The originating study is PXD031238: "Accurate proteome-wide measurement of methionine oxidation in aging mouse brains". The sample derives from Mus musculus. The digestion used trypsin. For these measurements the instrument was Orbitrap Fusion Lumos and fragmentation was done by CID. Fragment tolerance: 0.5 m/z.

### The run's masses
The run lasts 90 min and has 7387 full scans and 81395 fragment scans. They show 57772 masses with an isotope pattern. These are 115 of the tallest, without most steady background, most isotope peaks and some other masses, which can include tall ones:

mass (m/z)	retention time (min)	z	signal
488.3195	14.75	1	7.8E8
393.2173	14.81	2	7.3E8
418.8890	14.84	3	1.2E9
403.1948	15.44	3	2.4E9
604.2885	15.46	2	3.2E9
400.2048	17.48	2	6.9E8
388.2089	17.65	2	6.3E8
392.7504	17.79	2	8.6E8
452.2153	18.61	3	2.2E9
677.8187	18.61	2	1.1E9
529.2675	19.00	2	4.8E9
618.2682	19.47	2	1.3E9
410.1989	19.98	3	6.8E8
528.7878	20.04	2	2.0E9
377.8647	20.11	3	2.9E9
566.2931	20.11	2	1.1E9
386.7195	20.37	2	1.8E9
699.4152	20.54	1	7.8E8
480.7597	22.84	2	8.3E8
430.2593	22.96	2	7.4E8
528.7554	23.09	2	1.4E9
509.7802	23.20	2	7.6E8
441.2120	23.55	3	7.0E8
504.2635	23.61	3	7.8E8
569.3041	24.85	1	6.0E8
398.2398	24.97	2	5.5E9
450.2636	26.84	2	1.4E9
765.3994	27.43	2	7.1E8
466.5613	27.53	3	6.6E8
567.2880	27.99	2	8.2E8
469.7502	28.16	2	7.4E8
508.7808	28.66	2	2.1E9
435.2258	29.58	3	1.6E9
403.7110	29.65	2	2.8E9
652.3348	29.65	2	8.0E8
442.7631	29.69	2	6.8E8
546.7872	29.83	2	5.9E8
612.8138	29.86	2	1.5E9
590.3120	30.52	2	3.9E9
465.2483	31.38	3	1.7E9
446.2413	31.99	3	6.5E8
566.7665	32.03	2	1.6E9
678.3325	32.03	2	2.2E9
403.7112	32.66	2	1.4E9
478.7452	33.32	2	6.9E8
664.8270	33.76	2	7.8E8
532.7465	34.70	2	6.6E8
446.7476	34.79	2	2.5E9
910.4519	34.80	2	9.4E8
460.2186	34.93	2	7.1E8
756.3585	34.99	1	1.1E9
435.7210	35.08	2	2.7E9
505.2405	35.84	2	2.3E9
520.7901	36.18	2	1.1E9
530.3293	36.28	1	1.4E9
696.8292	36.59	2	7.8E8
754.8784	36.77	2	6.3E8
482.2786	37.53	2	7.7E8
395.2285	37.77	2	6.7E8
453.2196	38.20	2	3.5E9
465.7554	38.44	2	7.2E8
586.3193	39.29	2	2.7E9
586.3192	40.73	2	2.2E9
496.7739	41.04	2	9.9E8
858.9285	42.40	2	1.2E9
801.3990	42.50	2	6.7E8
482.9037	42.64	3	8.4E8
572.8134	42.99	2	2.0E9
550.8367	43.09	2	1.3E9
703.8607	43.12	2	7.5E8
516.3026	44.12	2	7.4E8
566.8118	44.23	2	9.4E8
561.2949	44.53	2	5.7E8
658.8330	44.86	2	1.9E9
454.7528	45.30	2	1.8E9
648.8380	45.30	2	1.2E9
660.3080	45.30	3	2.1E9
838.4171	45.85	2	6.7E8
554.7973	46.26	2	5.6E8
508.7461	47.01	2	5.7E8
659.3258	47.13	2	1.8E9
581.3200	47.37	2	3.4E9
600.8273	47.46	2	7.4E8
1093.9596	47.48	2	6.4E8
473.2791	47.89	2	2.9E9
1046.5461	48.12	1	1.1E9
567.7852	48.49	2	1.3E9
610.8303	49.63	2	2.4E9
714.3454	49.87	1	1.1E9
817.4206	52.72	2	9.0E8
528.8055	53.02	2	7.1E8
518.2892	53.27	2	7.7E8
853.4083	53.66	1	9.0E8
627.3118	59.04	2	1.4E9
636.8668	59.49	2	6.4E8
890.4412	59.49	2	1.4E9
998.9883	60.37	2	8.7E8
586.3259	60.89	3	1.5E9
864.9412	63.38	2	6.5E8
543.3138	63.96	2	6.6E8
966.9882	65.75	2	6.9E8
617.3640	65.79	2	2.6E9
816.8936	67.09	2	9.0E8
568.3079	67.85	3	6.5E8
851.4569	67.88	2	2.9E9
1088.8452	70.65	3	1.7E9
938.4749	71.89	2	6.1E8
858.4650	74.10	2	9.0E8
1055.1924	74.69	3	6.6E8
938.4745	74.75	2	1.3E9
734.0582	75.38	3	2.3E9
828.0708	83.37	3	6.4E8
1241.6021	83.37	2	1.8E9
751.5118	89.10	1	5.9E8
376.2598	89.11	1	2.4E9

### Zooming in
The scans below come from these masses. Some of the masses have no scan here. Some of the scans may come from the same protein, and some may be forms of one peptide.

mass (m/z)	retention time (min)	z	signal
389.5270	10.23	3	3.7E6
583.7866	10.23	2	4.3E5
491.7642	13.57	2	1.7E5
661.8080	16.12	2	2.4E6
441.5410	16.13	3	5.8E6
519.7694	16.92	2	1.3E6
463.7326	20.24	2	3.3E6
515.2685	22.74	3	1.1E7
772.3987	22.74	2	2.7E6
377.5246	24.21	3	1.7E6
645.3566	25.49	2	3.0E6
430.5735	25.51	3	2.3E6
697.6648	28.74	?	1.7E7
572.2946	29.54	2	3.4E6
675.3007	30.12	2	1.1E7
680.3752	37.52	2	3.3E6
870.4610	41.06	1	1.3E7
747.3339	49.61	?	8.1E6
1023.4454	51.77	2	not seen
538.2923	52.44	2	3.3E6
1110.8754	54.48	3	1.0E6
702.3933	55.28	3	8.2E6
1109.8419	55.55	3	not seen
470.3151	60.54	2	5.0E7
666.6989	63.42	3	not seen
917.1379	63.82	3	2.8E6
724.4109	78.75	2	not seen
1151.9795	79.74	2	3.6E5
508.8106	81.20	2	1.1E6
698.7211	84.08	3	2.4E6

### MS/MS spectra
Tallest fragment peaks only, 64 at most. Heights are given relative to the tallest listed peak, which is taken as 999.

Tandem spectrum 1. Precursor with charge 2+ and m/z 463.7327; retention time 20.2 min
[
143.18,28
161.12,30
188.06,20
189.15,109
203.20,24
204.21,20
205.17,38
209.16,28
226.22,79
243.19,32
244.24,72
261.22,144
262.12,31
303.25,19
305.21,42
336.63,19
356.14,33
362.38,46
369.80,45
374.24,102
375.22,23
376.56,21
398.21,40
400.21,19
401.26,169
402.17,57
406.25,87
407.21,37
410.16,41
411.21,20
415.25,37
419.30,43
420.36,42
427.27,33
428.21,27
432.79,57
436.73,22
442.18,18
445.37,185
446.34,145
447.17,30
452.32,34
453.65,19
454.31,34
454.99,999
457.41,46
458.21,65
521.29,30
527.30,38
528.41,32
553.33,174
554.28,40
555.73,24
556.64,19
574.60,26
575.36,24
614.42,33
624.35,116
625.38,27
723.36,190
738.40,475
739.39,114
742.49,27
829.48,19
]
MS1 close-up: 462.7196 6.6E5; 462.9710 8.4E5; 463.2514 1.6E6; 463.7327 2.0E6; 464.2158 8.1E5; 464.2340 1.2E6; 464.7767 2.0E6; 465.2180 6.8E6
Peptide call: STNAFTTGK - almost certain
Source protein: Gamma-aminobutyric acid receptor subunit alpha-5 (Gabra5, Q8BHJ7)
Peak assignments: a2 (161.12) | b2 (189.15) | y2 (204.21) | y3 (305.21) | b4-H2O (356.14) | b4 (374.24) | b4 iso1 (375.22) | y4 (406.25) | precursor-H2O^2 (454.99) | b5 (521.29) | y5 (553.33) | y5 iso1 (554.28) | y6 (624.35) | y6 iso1 (625.38) | b7 (723.36) | y7 (738.40) | y7 iso1 (739.39)

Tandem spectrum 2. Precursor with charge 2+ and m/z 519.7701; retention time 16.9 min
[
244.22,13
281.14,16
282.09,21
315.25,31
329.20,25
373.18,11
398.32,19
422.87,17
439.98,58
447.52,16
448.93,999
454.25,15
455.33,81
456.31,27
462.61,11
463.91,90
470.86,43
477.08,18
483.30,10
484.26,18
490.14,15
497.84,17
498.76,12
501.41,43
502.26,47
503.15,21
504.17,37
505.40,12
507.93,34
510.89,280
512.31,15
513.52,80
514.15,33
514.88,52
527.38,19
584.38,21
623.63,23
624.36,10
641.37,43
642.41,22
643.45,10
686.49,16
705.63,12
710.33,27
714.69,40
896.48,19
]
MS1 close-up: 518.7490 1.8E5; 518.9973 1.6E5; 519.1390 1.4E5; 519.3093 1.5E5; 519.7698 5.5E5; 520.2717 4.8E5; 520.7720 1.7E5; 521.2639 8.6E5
Peptide call: AAPGTGGPTPGR - almost certain
Source protein: OTU domain-containing protein 7A (Otud7a, Q8R554)
Peak assignments: y3 (329.20) | y10^2 (448.93) | b6 (455.33) | b6 iso1 (456.31) | precursor-H2O^2 (510.89) | y6 (584.38) | y7 (641.37) | y7 iso1 (642.41) | b9 (710.33)

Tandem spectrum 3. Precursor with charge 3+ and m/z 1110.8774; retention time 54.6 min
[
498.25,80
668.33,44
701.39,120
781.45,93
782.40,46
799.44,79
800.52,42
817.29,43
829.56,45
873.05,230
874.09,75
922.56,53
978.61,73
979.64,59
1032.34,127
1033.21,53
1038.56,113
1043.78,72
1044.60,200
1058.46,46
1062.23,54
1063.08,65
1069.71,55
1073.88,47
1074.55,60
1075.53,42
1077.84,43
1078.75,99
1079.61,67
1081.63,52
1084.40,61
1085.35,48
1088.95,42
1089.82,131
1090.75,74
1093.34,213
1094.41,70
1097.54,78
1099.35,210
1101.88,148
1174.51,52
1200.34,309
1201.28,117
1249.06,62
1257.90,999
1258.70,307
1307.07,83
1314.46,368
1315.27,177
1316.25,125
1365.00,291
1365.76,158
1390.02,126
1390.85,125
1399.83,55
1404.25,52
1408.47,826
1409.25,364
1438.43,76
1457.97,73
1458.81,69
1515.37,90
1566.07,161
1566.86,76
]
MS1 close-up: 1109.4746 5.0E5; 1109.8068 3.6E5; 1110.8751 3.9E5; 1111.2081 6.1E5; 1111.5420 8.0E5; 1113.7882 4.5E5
Peptide call: TVTDVSTIDGNAAELVSGRPLSDTTEPSSPEGK - almost certain
Source protein: Isoform 7 of PALM2-AKAP2 fusion protein (Pakap, O54931-7)
Peak assignments: b5-H2O (498.25) | y7 (701.39) | y23^3 (781.45) | b8-H2O (799.44) | b8-H2O iso1 (800.52) | b8 (817.29) | y16^2 (829.56) | y17^2 (873.05) | y18^2 (922.56) | y10 (1032.34) | y10 iso1 (1033.21) | y20^2 (1043.78) | y31^3 (1044.60) | b12 (1174.51) | y24^2 (1200.34) | y25^2 (1257.90) | b26-H2O^2 or b26-NH3^2 (1307.07) | y26^2 (1314.46) | y27^2 (1365.00) | y28^2 (1408.47) | y29^2 (1457.97) | y30^2 (1515.37) | y31^2 (1566.07)

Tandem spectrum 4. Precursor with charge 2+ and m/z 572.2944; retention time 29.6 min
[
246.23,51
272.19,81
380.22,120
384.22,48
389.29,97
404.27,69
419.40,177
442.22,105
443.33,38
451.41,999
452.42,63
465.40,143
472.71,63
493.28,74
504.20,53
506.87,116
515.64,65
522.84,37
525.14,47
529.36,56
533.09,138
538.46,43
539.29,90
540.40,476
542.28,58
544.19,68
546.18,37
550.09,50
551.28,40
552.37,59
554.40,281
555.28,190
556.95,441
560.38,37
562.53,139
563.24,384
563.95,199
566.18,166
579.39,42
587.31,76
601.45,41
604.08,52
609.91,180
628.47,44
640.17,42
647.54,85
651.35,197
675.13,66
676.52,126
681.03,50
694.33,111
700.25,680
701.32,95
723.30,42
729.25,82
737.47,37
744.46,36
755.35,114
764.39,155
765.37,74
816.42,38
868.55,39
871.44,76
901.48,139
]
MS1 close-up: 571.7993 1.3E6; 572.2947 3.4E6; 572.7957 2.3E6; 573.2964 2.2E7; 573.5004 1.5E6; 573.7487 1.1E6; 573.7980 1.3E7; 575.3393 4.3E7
Peptide call: LEHIM(ox)DLTR - almost certain
Source protein: Cytoplasmic dynein 1 heavy chain 1 (Dync1h1, Q9JHU4)
Peak assignments: b3 (380.22) | y3 (389.29) | y7^2 (451.41) | b4 (493.28) | y4 (504.20) | precursor-H2O^2 (563.24) | y5 (651.35) | b6 (755.35) | y6 (764.39) | y6 iso1 (765.37) | b7 (868.55) | y7 (901.48)

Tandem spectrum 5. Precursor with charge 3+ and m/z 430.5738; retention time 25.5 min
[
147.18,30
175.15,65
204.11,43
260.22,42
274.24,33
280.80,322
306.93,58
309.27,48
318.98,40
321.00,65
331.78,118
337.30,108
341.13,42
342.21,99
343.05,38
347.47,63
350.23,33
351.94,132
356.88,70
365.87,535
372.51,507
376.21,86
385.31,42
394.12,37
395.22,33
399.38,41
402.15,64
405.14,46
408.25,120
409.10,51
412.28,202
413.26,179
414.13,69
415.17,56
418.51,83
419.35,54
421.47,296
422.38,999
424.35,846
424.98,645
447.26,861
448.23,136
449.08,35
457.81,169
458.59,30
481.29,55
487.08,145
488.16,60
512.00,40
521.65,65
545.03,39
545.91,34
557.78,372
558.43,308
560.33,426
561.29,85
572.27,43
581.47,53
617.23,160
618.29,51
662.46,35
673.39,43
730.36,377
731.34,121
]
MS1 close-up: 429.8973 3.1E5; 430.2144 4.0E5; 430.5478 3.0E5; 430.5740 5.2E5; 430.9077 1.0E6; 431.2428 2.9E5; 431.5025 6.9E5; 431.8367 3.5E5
Peptide call: TRTEELIAQTK - almost certain
Source protein: Neurolysin, mitochondrial (Nln, Q91YP2)
Peak assignments: y1 (147.18) | y5^2 (280.80) | b5^2 (309.27) | y6^2 (337.30) | b3-H2O (341.13) | b3-NH3 (342.21) | b6^2 (365.87) | y3 (376.21) | b7^2 (422.38) | y4 (447.26) | y4 iso1 (448.23) | y5 (560.33) | y5 iso1 (561.29) | b10^2 (572.27) | b5 (617.23) | b5 iso1 (618.29) | y6 (673.39) | b6 (730.36) | b6 iso1 (731.34)

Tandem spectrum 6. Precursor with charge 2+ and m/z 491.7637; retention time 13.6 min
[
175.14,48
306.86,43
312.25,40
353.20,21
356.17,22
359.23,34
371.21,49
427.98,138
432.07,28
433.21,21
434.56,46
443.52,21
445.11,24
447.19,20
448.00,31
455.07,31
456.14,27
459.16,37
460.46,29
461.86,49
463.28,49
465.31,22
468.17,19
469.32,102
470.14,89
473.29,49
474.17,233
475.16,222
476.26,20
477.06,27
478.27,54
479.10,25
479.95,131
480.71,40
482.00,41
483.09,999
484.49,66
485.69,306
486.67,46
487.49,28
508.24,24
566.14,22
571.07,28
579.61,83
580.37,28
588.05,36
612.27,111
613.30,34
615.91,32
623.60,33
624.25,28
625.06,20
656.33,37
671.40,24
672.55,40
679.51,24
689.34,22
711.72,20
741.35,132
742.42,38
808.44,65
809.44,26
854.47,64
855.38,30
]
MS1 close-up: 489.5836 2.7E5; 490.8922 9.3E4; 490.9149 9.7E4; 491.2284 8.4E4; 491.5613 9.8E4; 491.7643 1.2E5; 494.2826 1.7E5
Peptide call: KLEHYHR - almost certain
Source protein: Transmembrane and coiled-coil domains protein 1 (Tmcc1, Q69ZZ6)
Peak assignments: y1 (175.14) | y2 (312.25) | b3-H2O (353.20) | b3 (371.21) | y6^2 (427.98) | precursor-H2O^2 (483.09) | b4 (508.24) | y4 (612.27) | y4 iso1 (613.30) | b5 (671.40) | y5 (741.35) | y5 iso1 (742.42) | b6 (808.44) | b6 iso1 (809.44) | y6 (854.47) | y6 iso1 (855.38)

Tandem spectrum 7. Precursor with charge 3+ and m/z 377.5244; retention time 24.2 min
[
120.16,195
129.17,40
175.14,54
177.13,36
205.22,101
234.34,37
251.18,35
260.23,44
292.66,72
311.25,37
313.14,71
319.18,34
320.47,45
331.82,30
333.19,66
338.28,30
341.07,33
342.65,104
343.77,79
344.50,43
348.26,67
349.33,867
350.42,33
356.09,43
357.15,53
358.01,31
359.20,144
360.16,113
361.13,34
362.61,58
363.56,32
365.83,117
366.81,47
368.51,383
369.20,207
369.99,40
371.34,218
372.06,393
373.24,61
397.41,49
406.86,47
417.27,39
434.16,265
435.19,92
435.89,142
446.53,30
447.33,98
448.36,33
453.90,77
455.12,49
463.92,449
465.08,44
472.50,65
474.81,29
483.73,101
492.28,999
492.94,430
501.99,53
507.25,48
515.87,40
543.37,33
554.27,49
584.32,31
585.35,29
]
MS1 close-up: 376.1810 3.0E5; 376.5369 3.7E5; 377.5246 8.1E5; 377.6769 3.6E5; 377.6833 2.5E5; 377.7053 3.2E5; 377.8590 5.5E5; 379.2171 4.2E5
Peptide call: FGNDLHVSNK - almost certain
Source protein: Death-associated protein kinase 1 (Dapk1, Q80YE7)
Peak assignments: immonium F (120.16) | b2 (205.22) | b3 (319.18) | b6^2 (342.65) | y3 (348.26) | y6^2 (349.33) | b4 (434.16) | b4 iso1 (435.19) | b8^2 (435.89) | y4 (447.33) | y4 iso1 (448.36) | y8^2 (463.92) | y9^2 (492.28) | y5 (584.32)

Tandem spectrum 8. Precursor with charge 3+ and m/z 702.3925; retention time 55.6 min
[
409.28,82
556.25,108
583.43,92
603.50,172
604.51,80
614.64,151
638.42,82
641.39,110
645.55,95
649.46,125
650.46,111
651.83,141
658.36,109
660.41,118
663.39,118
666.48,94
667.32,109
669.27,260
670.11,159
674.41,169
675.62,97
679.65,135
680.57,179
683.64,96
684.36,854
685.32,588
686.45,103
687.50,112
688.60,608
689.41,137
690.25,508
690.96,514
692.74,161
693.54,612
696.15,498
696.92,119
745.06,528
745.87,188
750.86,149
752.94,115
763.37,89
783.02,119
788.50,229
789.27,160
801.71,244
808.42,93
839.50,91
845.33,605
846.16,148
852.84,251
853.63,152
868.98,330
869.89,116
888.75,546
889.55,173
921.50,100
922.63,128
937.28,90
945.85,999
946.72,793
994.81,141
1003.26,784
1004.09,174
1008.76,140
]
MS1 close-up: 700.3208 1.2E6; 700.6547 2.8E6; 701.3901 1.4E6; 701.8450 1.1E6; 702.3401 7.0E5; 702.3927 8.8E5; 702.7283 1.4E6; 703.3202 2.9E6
Peptide call: unidentified

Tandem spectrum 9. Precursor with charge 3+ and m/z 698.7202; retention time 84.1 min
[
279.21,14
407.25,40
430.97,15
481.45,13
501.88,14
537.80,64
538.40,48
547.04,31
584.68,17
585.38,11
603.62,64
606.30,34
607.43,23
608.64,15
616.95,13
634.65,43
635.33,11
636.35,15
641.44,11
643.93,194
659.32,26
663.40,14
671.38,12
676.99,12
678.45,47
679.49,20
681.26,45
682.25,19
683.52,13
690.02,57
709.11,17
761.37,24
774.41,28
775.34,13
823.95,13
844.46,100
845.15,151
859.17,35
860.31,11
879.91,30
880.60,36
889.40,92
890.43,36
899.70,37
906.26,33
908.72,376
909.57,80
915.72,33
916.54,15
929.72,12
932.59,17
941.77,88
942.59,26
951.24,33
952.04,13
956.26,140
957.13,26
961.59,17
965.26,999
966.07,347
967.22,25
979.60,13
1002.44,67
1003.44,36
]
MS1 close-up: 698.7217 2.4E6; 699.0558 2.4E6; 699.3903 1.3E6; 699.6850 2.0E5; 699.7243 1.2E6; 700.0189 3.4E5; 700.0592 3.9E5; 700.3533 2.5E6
Peptide call: LVAPLLATVTILDDDHAGIF - almost certain
Source protein: Sodium/calcium exchanger 2 (Slc8a2, Q8K596)
Peak assignments: y4 (407.25) | b11^2 (547.04) | b12^2 (603.62) | y6 (659.32) | b7 (678.45) | b7 iso1 (679.49) | y7 (774.41) | y7 iso1 (775.34) | b16^2 (844.46) | b17^2 (879.91) | y8 (889.40) | y8 iso1 (890.43) | y17^2 (906.26) | b18^2 (908.72) | y18^2 (941.77) | b19-H2O^2 (956.26) | b19^2 (965.26) | y9 (1002.44) | y9 iso1 (1003.44)

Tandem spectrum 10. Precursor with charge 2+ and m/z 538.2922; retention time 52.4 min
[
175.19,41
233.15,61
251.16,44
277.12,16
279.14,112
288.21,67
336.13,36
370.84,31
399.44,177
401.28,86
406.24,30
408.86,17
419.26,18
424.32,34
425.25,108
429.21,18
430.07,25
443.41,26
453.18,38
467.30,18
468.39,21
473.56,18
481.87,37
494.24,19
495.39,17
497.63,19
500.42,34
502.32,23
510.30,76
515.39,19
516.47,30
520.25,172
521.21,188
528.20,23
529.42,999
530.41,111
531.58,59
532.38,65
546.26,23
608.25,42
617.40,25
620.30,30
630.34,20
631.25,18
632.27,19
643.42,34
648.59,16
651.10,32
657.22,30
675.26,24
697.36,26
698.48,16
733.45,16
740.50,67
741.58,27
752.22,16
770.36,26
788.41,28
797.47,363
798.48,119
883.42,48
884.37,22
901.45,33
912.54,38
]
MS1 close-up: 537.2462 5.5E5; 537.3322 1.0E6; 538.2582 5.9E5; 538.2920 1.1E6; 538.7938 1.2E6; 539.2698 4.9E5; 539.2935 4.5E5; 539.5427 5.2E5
Peptide call: YDGPIEILR - almost certain
Source protein: Gamma-aminobutyric acid receptor subunit alpha-4 (Gabra4, Q9D6F4)
Peak assignments: y1 (175.19) | a2 (251.16) | b2 (279.14) | y2 (288.21) | b3 (336.13) | y6^2 (370.84) | y7^2 (399.44) | y3 (401.28) | b5-H2O (528.20) | precursor-H2O^2 (529.42) | b5 (546.26) | y5 (643.42) | b6-H2O (657.22) | b6 (675.26) | y6 (740.50) | y6 iso1 (741.58) | b7-H2O (770.36) | b7 (788.41) | y7 (797.47) | y7 iso1 (798.48) | b8-H2O (883.42) | b8-H2O iso1 (884.37) | b8 (901.45) | y8 (912.54)

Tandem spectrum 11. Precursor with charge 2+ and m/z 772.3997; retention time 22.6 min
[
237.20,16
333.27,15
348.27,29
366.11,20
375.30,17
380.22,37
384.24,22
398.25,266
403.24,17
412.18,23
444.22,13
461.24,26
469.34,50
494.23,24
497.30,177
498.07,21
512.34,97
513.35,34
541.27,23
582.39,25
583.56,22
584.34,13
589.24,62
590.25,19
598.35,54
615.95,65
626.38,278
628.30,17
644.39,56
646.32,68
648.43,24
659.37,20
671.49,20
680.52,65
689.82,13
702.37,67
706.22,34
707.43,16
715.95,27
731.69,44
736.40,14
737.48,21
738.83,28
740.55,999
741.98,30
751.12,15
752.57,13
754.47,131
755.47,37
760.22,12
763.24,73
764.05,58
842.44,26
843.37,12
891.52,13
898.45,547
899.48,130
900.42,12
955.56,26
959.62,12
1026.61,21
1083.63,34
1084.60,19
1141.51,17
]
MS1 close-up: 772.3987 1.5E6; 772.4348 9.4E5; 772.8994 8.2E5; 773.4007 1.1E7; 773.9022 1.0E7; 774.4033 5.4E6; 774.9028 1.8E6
Peptide call: IAEM(ox)GKPVLGENNR - almost certain
Source protein: Sodium/calcium exchanger 2 (Slc8a2, Q8K596)
Peak assignments: y3 (403.24) | b4 (461.24) | y5 (589.24) | y5 iso1 (590.25) | y11^2 (615.95) | b6 (646.32) | y12^2 (680.52) | y6 (702.37) | y13^2 (715.95) | b8 (842.44) | b8 iso1 (843.37) | y8 (898.45) | y8 iso1 (899.48) | b9 (955.56) | y9 (1026.61) | y10 (1083.63) | y10 iso1 (1084.60)

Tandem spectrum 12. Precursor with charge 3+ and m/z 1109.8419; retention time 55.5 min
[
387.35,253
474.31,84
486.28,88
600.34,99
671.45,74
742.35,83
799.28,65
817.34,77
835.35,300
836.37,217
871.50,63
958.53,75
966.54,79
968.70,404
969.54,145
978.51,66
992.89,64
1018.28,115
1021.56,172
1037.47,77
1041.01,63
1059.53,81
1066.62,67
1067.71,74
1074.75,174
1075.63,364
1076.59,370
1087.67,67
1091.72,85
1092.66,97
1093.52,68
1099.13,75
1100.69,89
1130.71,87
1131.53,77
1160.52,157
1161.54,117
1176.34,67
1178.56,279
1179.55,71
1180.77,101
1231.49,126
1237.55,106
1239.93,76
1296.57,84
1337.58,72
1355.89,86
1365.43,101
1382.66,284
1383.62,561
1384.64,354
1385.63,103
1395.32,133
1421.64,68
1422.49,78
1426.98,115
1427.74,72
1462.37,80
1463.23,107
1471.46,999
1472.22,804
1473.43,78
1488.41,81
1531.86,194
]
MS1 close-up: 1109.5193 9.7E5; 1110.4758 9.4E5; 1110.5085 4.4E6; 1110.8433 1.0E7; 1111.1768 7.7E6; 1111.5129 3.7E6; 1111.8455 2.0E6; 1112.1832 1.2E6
Peptide call: SSDASSESVQTVSQM(ox)EVQSLTATSEAANVPDR - highly likely
Source protein: Oxidation resistance protein 1 (Oxr1, Q4KMM3)
Peak assignments: y3 (387.35) | y4 (486.28) | y5 (600.34) | y6 (671.45) | y7 (742.35) | b16^2 (835.35) | y8 (871.50) | y9 (958.53) | b10 (978.51) | y10 (1059.53) | y20-H2O^2 (1066.62) | y20^2 (1075.63) | y11 (1130.71) | y11 iso1 (1131.53) | b12-H2O (1160.52) | b12 (1178.56) | b12 iso1 (1179.55) | y12 (1231.49) | a13 (1237.55) | y23^2 (1239.93) | b27-H2O^2 (1355.89) | b28^2 (1421.64) | b29-H2O^2 (1462.37) | b29^2 (1471.46)

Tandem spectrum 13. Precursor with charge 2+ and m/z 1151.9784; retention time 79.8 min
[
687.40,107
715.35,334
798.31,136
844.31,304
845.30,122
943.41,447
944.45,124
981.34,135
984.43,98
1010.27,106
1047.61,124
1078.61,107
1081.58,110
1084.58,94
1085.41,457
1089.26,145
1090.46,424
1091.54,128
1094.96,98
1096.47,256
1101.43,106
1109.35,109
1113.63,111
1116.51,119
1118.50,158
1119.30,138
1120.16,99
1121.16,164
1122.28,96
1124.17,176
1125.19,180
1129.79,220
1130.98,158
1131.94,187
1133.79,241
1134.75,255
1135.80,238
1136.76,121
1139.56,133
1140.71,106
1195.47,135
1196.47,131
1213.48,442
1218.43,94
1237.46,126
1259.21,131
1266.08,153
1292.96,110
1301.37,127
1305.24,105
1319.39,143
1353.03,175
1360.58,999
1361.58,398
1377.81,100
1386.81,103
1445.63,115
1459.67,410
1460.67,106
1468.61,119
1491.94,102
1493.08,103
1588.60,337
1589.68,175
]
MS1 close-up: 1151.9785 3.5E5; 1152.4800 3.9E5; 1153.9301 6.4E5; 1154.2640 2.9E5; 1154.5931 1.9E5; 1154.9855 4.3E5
Peptide call: VM(ox)VAC(triox)FEVFQTWDDEYEK - less likely
Source protein: Cytoplasmic dynein 1 heavy chain 1 (Dync1h1, Q9JHU4), if the peptide is right
Peak assignments: b6 (715.35) | y6 (798.31) | b7 (844.31) | b7 iso1 (845.30) | b8 (943.41) | b8 iso1 (944.45) | y7 (984.43) | y8 (1085.41) | b9 (1090.46) | b9 iso1 (1091.54) | y9-H2O (1195.47) | y9 (1213.48) | b10 (1218.43) | y10 (1360.58) | y10 iso1 (1361.58) | y11 (1459.67) | y11 iso1 (1460.67) | y12 (1588.60) | y12 iso1 (1589.68)

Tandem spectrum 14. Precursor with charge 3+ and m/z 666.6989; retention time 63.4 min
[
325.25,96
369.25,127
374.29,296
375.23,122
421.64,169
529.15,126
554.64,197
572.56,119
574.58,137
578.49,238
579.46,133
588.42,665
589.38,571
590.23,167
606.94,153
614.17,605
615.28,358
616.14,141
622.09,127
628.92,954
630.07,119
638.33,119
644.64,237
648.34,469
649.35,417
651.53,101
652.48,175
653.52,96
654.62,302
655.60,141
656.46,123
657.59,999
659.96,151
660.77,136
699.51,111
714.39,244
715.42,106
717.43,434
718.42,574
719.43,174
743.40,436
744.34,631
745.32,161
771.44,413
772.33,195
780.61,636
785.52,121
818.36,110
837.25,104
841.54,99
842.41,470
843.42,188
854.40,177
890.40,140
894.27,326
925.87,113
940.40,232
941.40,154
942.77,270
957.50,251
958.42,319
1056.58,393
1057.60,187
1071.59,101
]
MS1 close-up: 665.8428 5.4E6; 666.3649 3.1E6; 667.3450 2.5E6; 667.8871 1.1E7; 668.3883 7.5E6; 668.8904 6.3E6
Peptide call: SAGLEVSAVQNVADVAVLQK - about even
Source protein: Cytoplasmic dynein 1 heavy chain 1 (Dync1h1, Q9JHU4), if the peptide is right
Peak assignments: y10^2 or b11^2 (529.15) | b12^2 (578.49) | b13^2 (614.17) | b7 (644.64) | y6 (657.59) | y15^2 (771.44) | y9 (942.77) | b11 or y10 (1056.58)

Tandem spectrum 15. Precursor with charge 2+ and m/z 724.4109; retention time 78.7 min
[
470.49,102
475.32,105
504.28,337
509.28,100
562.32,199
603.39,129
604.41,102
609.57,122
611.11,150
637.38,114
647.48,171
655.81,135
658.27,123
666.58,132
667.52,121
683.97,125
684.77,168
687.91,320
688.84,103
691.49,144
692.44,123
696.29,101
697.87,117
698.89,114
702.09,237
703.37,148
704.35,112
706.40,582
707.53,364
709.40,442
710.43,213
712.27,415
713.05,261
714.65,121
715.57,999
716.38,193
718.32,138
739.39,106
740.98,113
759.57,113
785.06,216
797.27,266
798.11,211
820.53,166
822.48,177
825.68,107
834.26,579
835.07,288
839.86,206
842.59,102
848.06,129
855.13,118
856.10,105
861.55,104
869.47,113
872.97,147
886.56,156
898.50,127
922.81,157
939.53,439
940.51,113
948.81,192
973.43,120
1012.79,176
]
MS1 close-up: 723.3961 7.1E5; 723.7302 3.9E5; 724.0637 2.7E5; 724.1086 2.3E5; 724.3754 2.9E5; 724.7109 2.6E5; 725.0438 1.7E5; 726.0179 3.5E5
Peptide call: GNLEVLLFSIQSK - highly likely
Source protein: Spectrin beta chain (Sptbn4, Q8VIE5)
Peak assignments: y4 (475.32) | y5 (562.32) | y6 (709.40) | y6 iso1 (710.43) | precursor-H2O^2 (715.57) | b7 (739.39) | y7 (822.48) | b8-NH3 (869.47) | b8 (886.56) | b9 (973.43)

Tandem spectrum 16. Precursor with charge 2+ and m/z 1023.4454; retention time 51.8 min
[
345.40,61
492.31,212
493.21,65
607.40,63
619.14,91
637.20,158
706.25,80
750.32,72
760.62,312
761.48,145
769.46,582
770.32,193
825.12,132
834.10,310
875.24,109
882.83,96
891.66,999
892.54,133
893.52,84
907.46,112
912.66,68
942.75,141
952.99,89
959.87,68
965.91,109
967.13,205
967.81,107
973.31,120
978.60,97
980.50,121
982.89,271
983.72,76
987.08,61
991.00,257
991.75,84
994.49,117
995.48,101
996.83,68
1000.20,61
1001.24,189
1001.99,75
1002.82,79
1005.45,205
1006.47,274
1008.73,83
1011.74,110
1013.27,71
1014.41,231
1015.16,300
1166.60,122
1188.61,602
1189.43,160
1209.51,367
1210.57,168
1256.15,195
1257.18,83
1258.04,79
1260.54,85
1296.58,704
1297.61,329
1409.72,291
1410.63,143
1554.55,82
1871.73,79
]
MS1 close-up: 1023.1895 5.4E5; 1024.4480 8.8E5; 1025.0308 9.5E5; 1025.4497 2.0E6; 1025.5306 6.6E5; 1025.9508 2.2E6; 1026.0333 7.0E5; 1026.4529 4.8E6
Peptide call: LC(triox)DEQLSSQSHYDFGLR - highly likely
Source protein: Cytoplasmic dynein 1 heavy chain 1 (Dync1h1, Q9JHU4)
Peak assignments: y3 (345.40) | y4 (492.31) | y4 iso1 (493.21) | y5 (607.40) | b5-H2O (619.14) | b5 (637.20) | b6 (750.32) | y13-H2O^2 (760.62) | y13^2 (769.46) | y6 (770.32) | y14-H2O^2 (825.12) | y14^2 (834.10) | y15^2 (891.66) | y7 (907.46) | y16^2 (967.13) | y8 (994.49) | precursor-H2O^2 (1014.41) | y10 (1209.51) | y10 iso1 (1210.57) | y11 (1296.58) | y11 iso1 (1297.61) | y12 (1409.72) | y12 iso1 (1410.63) | b13 (1554.55) | b16 (1871.73)

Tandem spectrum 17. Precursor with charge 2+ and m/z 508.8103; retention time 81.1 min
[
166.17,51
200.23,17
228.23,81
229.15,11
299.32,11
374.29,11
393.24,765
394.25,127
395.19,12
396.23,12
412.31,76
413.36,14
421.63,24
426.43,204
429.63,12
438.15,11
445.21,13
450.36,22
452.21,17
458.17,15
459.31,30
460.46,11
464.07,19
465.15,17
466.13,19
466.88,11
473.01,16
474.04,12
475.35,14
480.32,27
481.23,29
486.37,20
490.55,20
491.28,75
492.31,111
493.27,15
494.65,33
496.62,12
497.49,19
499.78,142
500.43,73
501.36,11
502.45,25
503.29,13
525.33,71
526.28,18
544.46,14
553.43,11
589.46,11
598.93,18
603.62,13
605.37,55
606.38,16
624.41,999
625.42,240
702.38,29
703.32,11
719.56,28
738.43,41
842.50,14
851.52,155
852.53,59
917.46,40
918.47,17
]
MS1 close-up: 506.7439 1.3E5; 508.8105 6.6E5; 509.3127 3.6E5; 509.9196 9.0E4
Peptide call: VQAILVNIF - almost certain
Source protein: Succinate--CoA ligase [ADP-forming] subunit beta, mitochondrial (Sucla2, Q9Z2I9)
Peak assignments: y1 (166.17) | b2 (228.23) | y3 (393.24) | b4 (412.31) | b4 iso1 (413.36) | y4 (492.31) | y4 iso1 (493.27) | precursor-H2O^2 (499.78) | b5 (525.33) | b5 iso1 (526.28) | y5 (605.37) | b6 (624.41) | b6 iso1 (625.42) | b7 (738.43) | b8 (851.52) | b8 iso1 (852.53) | y8 (917.46) | y8 iso1 (918.47)

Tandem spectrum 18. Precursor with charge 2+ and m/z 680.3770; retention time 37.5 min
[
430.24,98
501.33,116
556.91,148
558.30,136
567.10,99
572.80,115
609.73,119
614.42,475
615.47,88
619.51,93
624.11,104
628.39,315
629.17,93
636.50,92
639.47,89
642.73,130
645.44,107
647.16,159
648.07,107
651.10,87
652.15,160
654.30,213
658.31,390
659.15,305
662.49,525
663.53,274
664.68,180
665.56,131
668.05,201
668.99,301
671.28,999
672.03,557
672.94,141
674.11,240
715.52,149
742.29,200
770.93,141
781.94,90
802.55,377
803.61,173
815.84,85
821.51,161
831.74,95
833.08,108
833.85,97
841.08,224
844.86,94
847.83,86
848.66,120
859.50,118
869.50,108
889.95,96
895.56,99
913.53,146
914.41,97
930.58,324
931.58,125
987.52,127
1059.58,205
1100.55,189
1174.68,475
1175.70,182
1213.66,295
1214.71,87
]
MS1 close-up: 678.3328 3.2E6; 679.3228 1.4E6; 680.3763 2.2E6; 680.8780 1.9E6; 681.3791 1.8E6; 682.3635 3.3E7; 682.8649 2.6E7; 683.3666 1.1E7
Peptide call: GKDEQSTLQLLK - almost certain
Source protein: Spectrin beta chain (Sptbn4, Q8VIE5)
Peak assignments: b4 (430.24) | y4 (501.33) | b5 (558.30) | y5 (614.42) | y5 iso1 (615.47) | b6 (645.44) | precursor-H2O^2 (671.28) | y6 (715.52) | y7 (802.55) | y7 iso1 (803.61) | b8 (859.50) | y8-NH3 (913.53) | y8-NH3 iso1 (914.41) | y8 (930.58) | y8 iso1 (931.58) | b9 (987.52) | y9 (1059.58) | b10 (1100.55) | y10 (1174.68) | y10 iso1 (1175.70) | b11 (1213.66) | b11 iso1 (1214.71)

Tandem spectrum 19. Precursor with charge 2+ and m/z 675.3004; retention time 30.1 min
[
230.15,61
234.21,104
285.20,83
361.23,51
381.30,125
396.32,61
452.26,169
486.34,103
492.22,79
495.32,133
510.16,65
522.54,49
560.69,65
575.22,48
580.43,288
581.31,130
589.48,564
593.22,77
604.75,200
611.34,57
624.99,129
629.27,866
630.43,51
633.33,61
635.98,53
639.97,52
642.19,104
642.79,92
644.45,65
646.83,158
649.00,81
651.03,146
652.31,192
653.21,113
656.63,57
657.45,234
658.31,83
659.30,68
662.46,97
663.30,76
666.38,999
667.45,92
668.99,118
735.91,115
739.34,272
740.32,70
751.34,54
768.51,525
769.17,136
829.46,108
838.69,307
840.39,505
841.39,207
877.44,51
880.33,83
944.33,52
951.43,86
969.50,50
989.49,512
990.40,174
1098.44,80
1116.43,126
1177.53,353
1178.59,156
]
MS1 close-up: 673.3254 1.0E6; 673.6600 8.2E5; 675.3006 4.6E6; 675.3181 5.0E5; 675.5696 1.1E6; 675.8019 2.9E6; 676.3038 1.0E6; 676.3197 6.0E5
Peptide call: TAGMM(ox)TSAEAFSK picked at isotope +2 - highly likely
Source protein: Syntaxin-binding protein 5-like (Stxbp5l, Q5DQR4)
Peak assignments: b3 (230.15) | y2 (234.21) | b4 (361.23) | y3 (381.30) | y4 (452.26) | y5 (581.31) | y6 (652.31) | y7 (739.34) | y7 iso1 (740.32) | y8 (840.39) | y8 iso1 (841.39) | y9-H2O (969.50)

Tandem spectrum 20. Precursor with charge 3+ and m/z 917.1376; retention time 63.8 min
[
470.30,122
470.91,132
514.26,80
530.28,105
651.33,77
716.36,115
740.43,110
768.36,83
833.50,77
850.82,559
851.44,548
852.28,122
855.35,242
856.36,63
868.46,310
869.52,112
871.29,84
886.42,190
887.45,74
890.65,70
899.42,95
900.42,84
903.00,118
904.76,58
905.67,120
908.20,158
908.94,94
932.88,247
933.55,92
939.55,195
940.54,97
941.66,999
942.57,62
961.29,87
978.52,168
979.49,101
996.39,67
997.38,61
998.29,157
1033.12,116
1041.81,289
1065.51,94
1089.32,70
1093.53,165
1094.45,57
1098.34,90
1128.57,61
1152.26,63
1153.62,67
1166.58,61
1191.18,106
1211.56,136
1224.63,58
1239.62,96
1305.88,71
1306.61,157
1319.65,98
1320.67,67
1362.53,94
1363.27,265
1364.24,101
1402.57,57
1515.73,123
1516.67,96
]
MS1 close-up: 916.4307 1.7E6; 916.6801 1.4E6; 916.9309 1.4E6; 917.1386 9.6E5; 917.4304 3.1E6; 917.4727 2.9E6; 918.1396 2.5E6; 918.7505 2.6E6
Peptide call: ANAIGQISLPAGSQAEINQGLWNSGPR - highly likely
Source protein: G protein-regulated inducer of neurite outgrowth 3 (Gprin3, Q8BWS5)
Peak assignments: y5 (530.28) | b7-NH3 (651.33) | y6 (716.36) | b9-NH3 (851.44) | b9-NH3 iso1 (852.28) | b9 or b18^2 (868.46) | y8 (886.42) | y8 iso1 (887.45) | y18^2 (941.66) | b20^2 (961.29) | y9-H2O (996.39) | y19^2 (998.29) | y20^2 (1041.81) | b12 (1093.53) | b12 iso1 (1094.45) | y21^2 (1098.34) | y10 (1128.57) | b24^2 (1211.56) | y11-NH3 (1224.63) | b25^2 (1239.62)

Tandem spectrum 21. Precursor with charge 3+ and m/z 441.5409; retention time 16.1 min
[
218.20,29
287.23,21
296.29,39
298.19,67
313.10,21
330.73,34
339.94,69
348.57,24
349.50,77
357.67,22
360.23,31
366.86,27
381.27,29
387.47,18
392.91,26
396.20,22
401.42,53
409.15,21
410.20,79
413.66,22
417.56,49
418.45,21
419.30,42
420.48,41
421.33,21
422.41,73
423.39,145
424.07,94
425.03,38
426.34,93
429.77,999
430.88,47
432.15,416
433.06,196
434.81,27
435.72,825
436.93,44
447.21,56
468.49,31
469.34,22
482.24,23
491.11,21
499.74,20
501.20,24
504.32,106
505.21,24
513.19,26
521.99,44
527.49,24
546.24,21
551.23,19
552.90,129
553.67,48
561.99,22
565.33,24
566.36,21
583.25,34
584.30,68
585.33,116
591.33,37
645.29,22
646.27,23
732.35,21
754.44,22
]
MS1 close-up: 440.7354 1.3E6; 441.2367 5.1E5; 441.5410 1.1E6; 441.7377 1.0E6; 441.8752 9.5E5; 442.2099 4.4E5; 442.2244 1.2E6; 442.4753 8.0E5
Peptide call: AKDWGSSSGSQGR - almost certain
Source protein: Disks large homolog 4 (Dlg4, Q62108)
Peak assignments: y3 (360.23) | b9-H2O^2 (429.77) | precursor-H2O^3 (435.72) | y4 (447.21) | b4 (501.20) | y5 (504.32) | y5 iso1 (505.21) | y6 (591.33) | b6 (645.29) | b7 (732.35)

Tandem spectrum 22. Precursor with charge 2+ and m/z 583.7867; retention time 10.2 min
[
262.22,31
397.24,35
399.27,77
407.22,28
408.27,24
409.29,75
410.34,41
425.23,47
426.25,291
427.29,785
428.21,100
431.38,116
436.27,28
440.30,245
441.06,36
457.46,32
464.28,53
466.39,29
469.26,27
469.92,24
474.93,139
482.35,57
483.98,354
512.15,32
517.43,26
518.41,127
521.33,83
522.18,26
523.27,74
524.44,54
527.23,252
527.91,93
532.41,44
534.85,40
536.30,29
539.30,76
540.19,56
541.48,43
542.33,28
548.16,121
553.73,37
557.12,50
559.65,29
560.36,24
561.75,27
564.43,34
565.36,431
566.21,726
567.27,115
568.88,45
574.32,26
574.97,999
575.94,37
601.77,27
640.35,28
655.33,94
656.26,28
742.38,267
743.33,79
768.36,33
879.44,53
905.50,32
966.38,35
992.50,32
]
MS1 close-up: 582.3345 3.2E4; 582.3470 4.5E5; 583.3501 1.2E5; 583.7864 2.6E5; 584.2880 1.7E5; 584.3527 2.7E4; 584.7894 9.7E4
Peptide call: ISSHSQQHSR - almost certain
Source protein: Small ribosomal subunit protein bS6m (Mrps6, P58064)
Peak assignments: y2 (262.22) | a4 (397.24) | y3 (399.27) | b4-H2O (407.22) | b4 (425.23) | y7-H2O^2 (431.38) | y7^2 (440.30) | y8-H2O^2 (474.93) | y8^2 (483.98) | b5 (512.15) | y9-H2O^2 (518.41) | y4 (527.23) | precursor-H2O^2 (574.97) | b6 (640.35) | y5 (655.33) | y5 iso1 (656.26) | y6 (742.38) | y6 iso1 (743.33) | b7 (768.36) | y7 (879.44) | b8 (905.50) | y8 (966.38) | b9 (992.50)

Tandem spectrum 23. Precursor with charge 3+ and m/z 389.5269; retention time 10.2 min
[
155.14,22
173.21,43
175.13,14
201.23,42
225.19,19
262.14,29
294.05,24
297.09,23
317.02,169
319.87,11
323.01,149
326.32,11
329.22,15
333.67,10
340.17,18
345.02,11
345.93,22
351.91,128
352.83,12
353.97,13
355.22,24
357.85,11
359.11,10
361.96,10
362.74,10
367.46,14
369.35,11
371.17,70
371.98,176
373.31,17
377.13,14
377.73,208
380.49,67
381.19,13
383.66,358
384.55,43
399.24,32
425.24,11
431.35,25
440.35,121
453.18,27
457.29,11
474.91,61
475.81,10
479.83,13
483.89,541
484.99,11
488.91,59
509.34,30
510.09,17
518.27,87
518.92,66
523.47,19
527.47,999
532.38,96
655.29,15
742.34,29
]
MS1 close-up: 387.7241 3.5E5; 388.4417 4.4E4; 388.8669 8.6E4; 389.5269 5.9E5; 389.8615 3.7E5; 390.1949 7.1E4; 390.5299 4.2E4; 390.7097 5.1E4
The same neutral mass as scan 22, in a different charge state and at about the same time. The peaks in common include that scan's y2, y3, y6, y7^2 and y8^2.
Peptide call: ISSHSQQHSR - almost certain
Source protein: Small ribosomal subunit protein bS6m (Mrps6, P58064)
Peak assignments: a2 (173.21) | b2 (201.23) | y2 (262.14) | y8-H2O^3 (317.02) | y8^3 (323.01) | y9^3 (351.91) | y6^2 (371.98) | precursor-H2O^3 (383.66) | y3 (399.24) | y7-H2O^2 (431.35) | y7^2 (440.35) | b8^2 (453.18) | y8^2 (483.89) | y4-H2O (509.34) | y9-H2O^2 (518.27) | y9^2 (527.47) | y6 (742.34)

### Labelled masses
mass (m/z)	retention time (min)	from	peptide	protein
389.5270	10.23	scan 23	ISSHSQQHSR	Mrps6
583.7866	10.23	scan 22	ISSHSQQHSR	Mrps6
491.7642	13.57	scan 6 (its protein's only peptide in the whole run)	KLEHYHR	Tmcc1 (rests on one peptide)
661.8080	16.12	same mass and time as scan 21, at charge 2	AKDWGSSSGSQGR	Dlg4
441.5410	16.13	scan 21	AKDWGSSSGSQGR	Dlg4
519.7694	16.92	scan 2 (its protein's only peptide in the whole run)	AAPGTGGPTPGR	Otud7a (rests on one peptide)
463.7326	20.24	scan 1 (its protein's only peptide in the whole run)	STNAFTTGK	Gabra5 (rests on one peptide)
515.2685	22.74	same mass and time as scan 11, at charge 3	IAEM(ox)GKPVLGENNR	Slc8a2
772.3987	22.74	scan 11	IAEM(ox)GKPVLGENNR	Slc8a2
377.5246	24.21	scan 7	FGNDLHVSNK	Dapk1
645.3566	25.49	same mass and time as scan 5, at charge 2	TRTEELIAQTK	Nln
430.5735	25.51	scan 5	TRTEELIAQTK	Nln
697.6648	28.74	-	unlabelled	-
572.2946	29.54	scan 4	LEHIM(ox)DLTR	Dync1h1
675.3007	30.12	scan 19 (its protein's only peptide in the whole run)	TAGMM(ox)TSAEAFSK picked at isotope +2	Stxbp5l (rests on one peptide)
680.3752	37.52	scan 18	GKDEQSTLQLLK	Sptbn4
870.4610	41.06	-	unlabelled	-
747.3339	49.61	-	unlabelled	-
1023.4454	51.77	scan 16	LC(triox)DEQLSSQSHYDFGLR	Dync1h1
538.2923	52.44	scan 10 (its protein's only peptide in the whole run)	YDGPIEILR	Gabra4 (rests on one peptide)
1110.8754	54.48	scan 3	TVTDVSTIDGNAAELVSGRPLSDTTEPSSPEGK	Pakap
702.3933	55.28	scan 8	unlabelled	-
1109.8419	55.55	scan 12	SSDASSESVQTVSQM(ox)EVQSLTATSEAANVPDR	Oxr1
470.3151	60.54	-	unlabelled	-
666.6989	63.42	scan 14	SAGLEVSAVQNVADVAVLQK (only a guess)	Dync1h1, if the peptide is right
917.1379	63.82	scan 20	ANAIGQISLPAGSQAEINQGLWNSGPR	Gprin3
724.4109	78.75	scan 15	GNLEVLLFSIQSK	Sptbn4
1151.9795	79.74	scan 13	VM(ox)VAC(triox)FEVFQTWDDEYEK (only a guess)	Dync1h1, if the peptide is right
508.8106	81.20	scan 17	VQAILVNIF	Sucla2
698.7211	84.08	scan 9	LVAPLLATVTILDDDHAGIF	Slc8a2

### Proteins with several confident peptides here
- Scans 4 and 16: 2 peptides of Cytoplasmic dynein 1 heavy chain 1 (Dync1h1, Q9JHU4). These scans cover residues 2073-2089 and 2441-2449 of its 4644 residues. Scans 13 and 14 may belong here too.
- Scans 9 and 11: 2 peptides of Sodium/calcium exchanger 2 (Slc8a2, Q8K596). These scans cover residues 506-525 and 645-658 of its 921 residues.
- Scans 15 and 18: 2 peptides of Spectrin beta chain (Sptbn4, Q8VIE5). These scans cover residues 368-380 and 1646-1657 of its 2561 residues.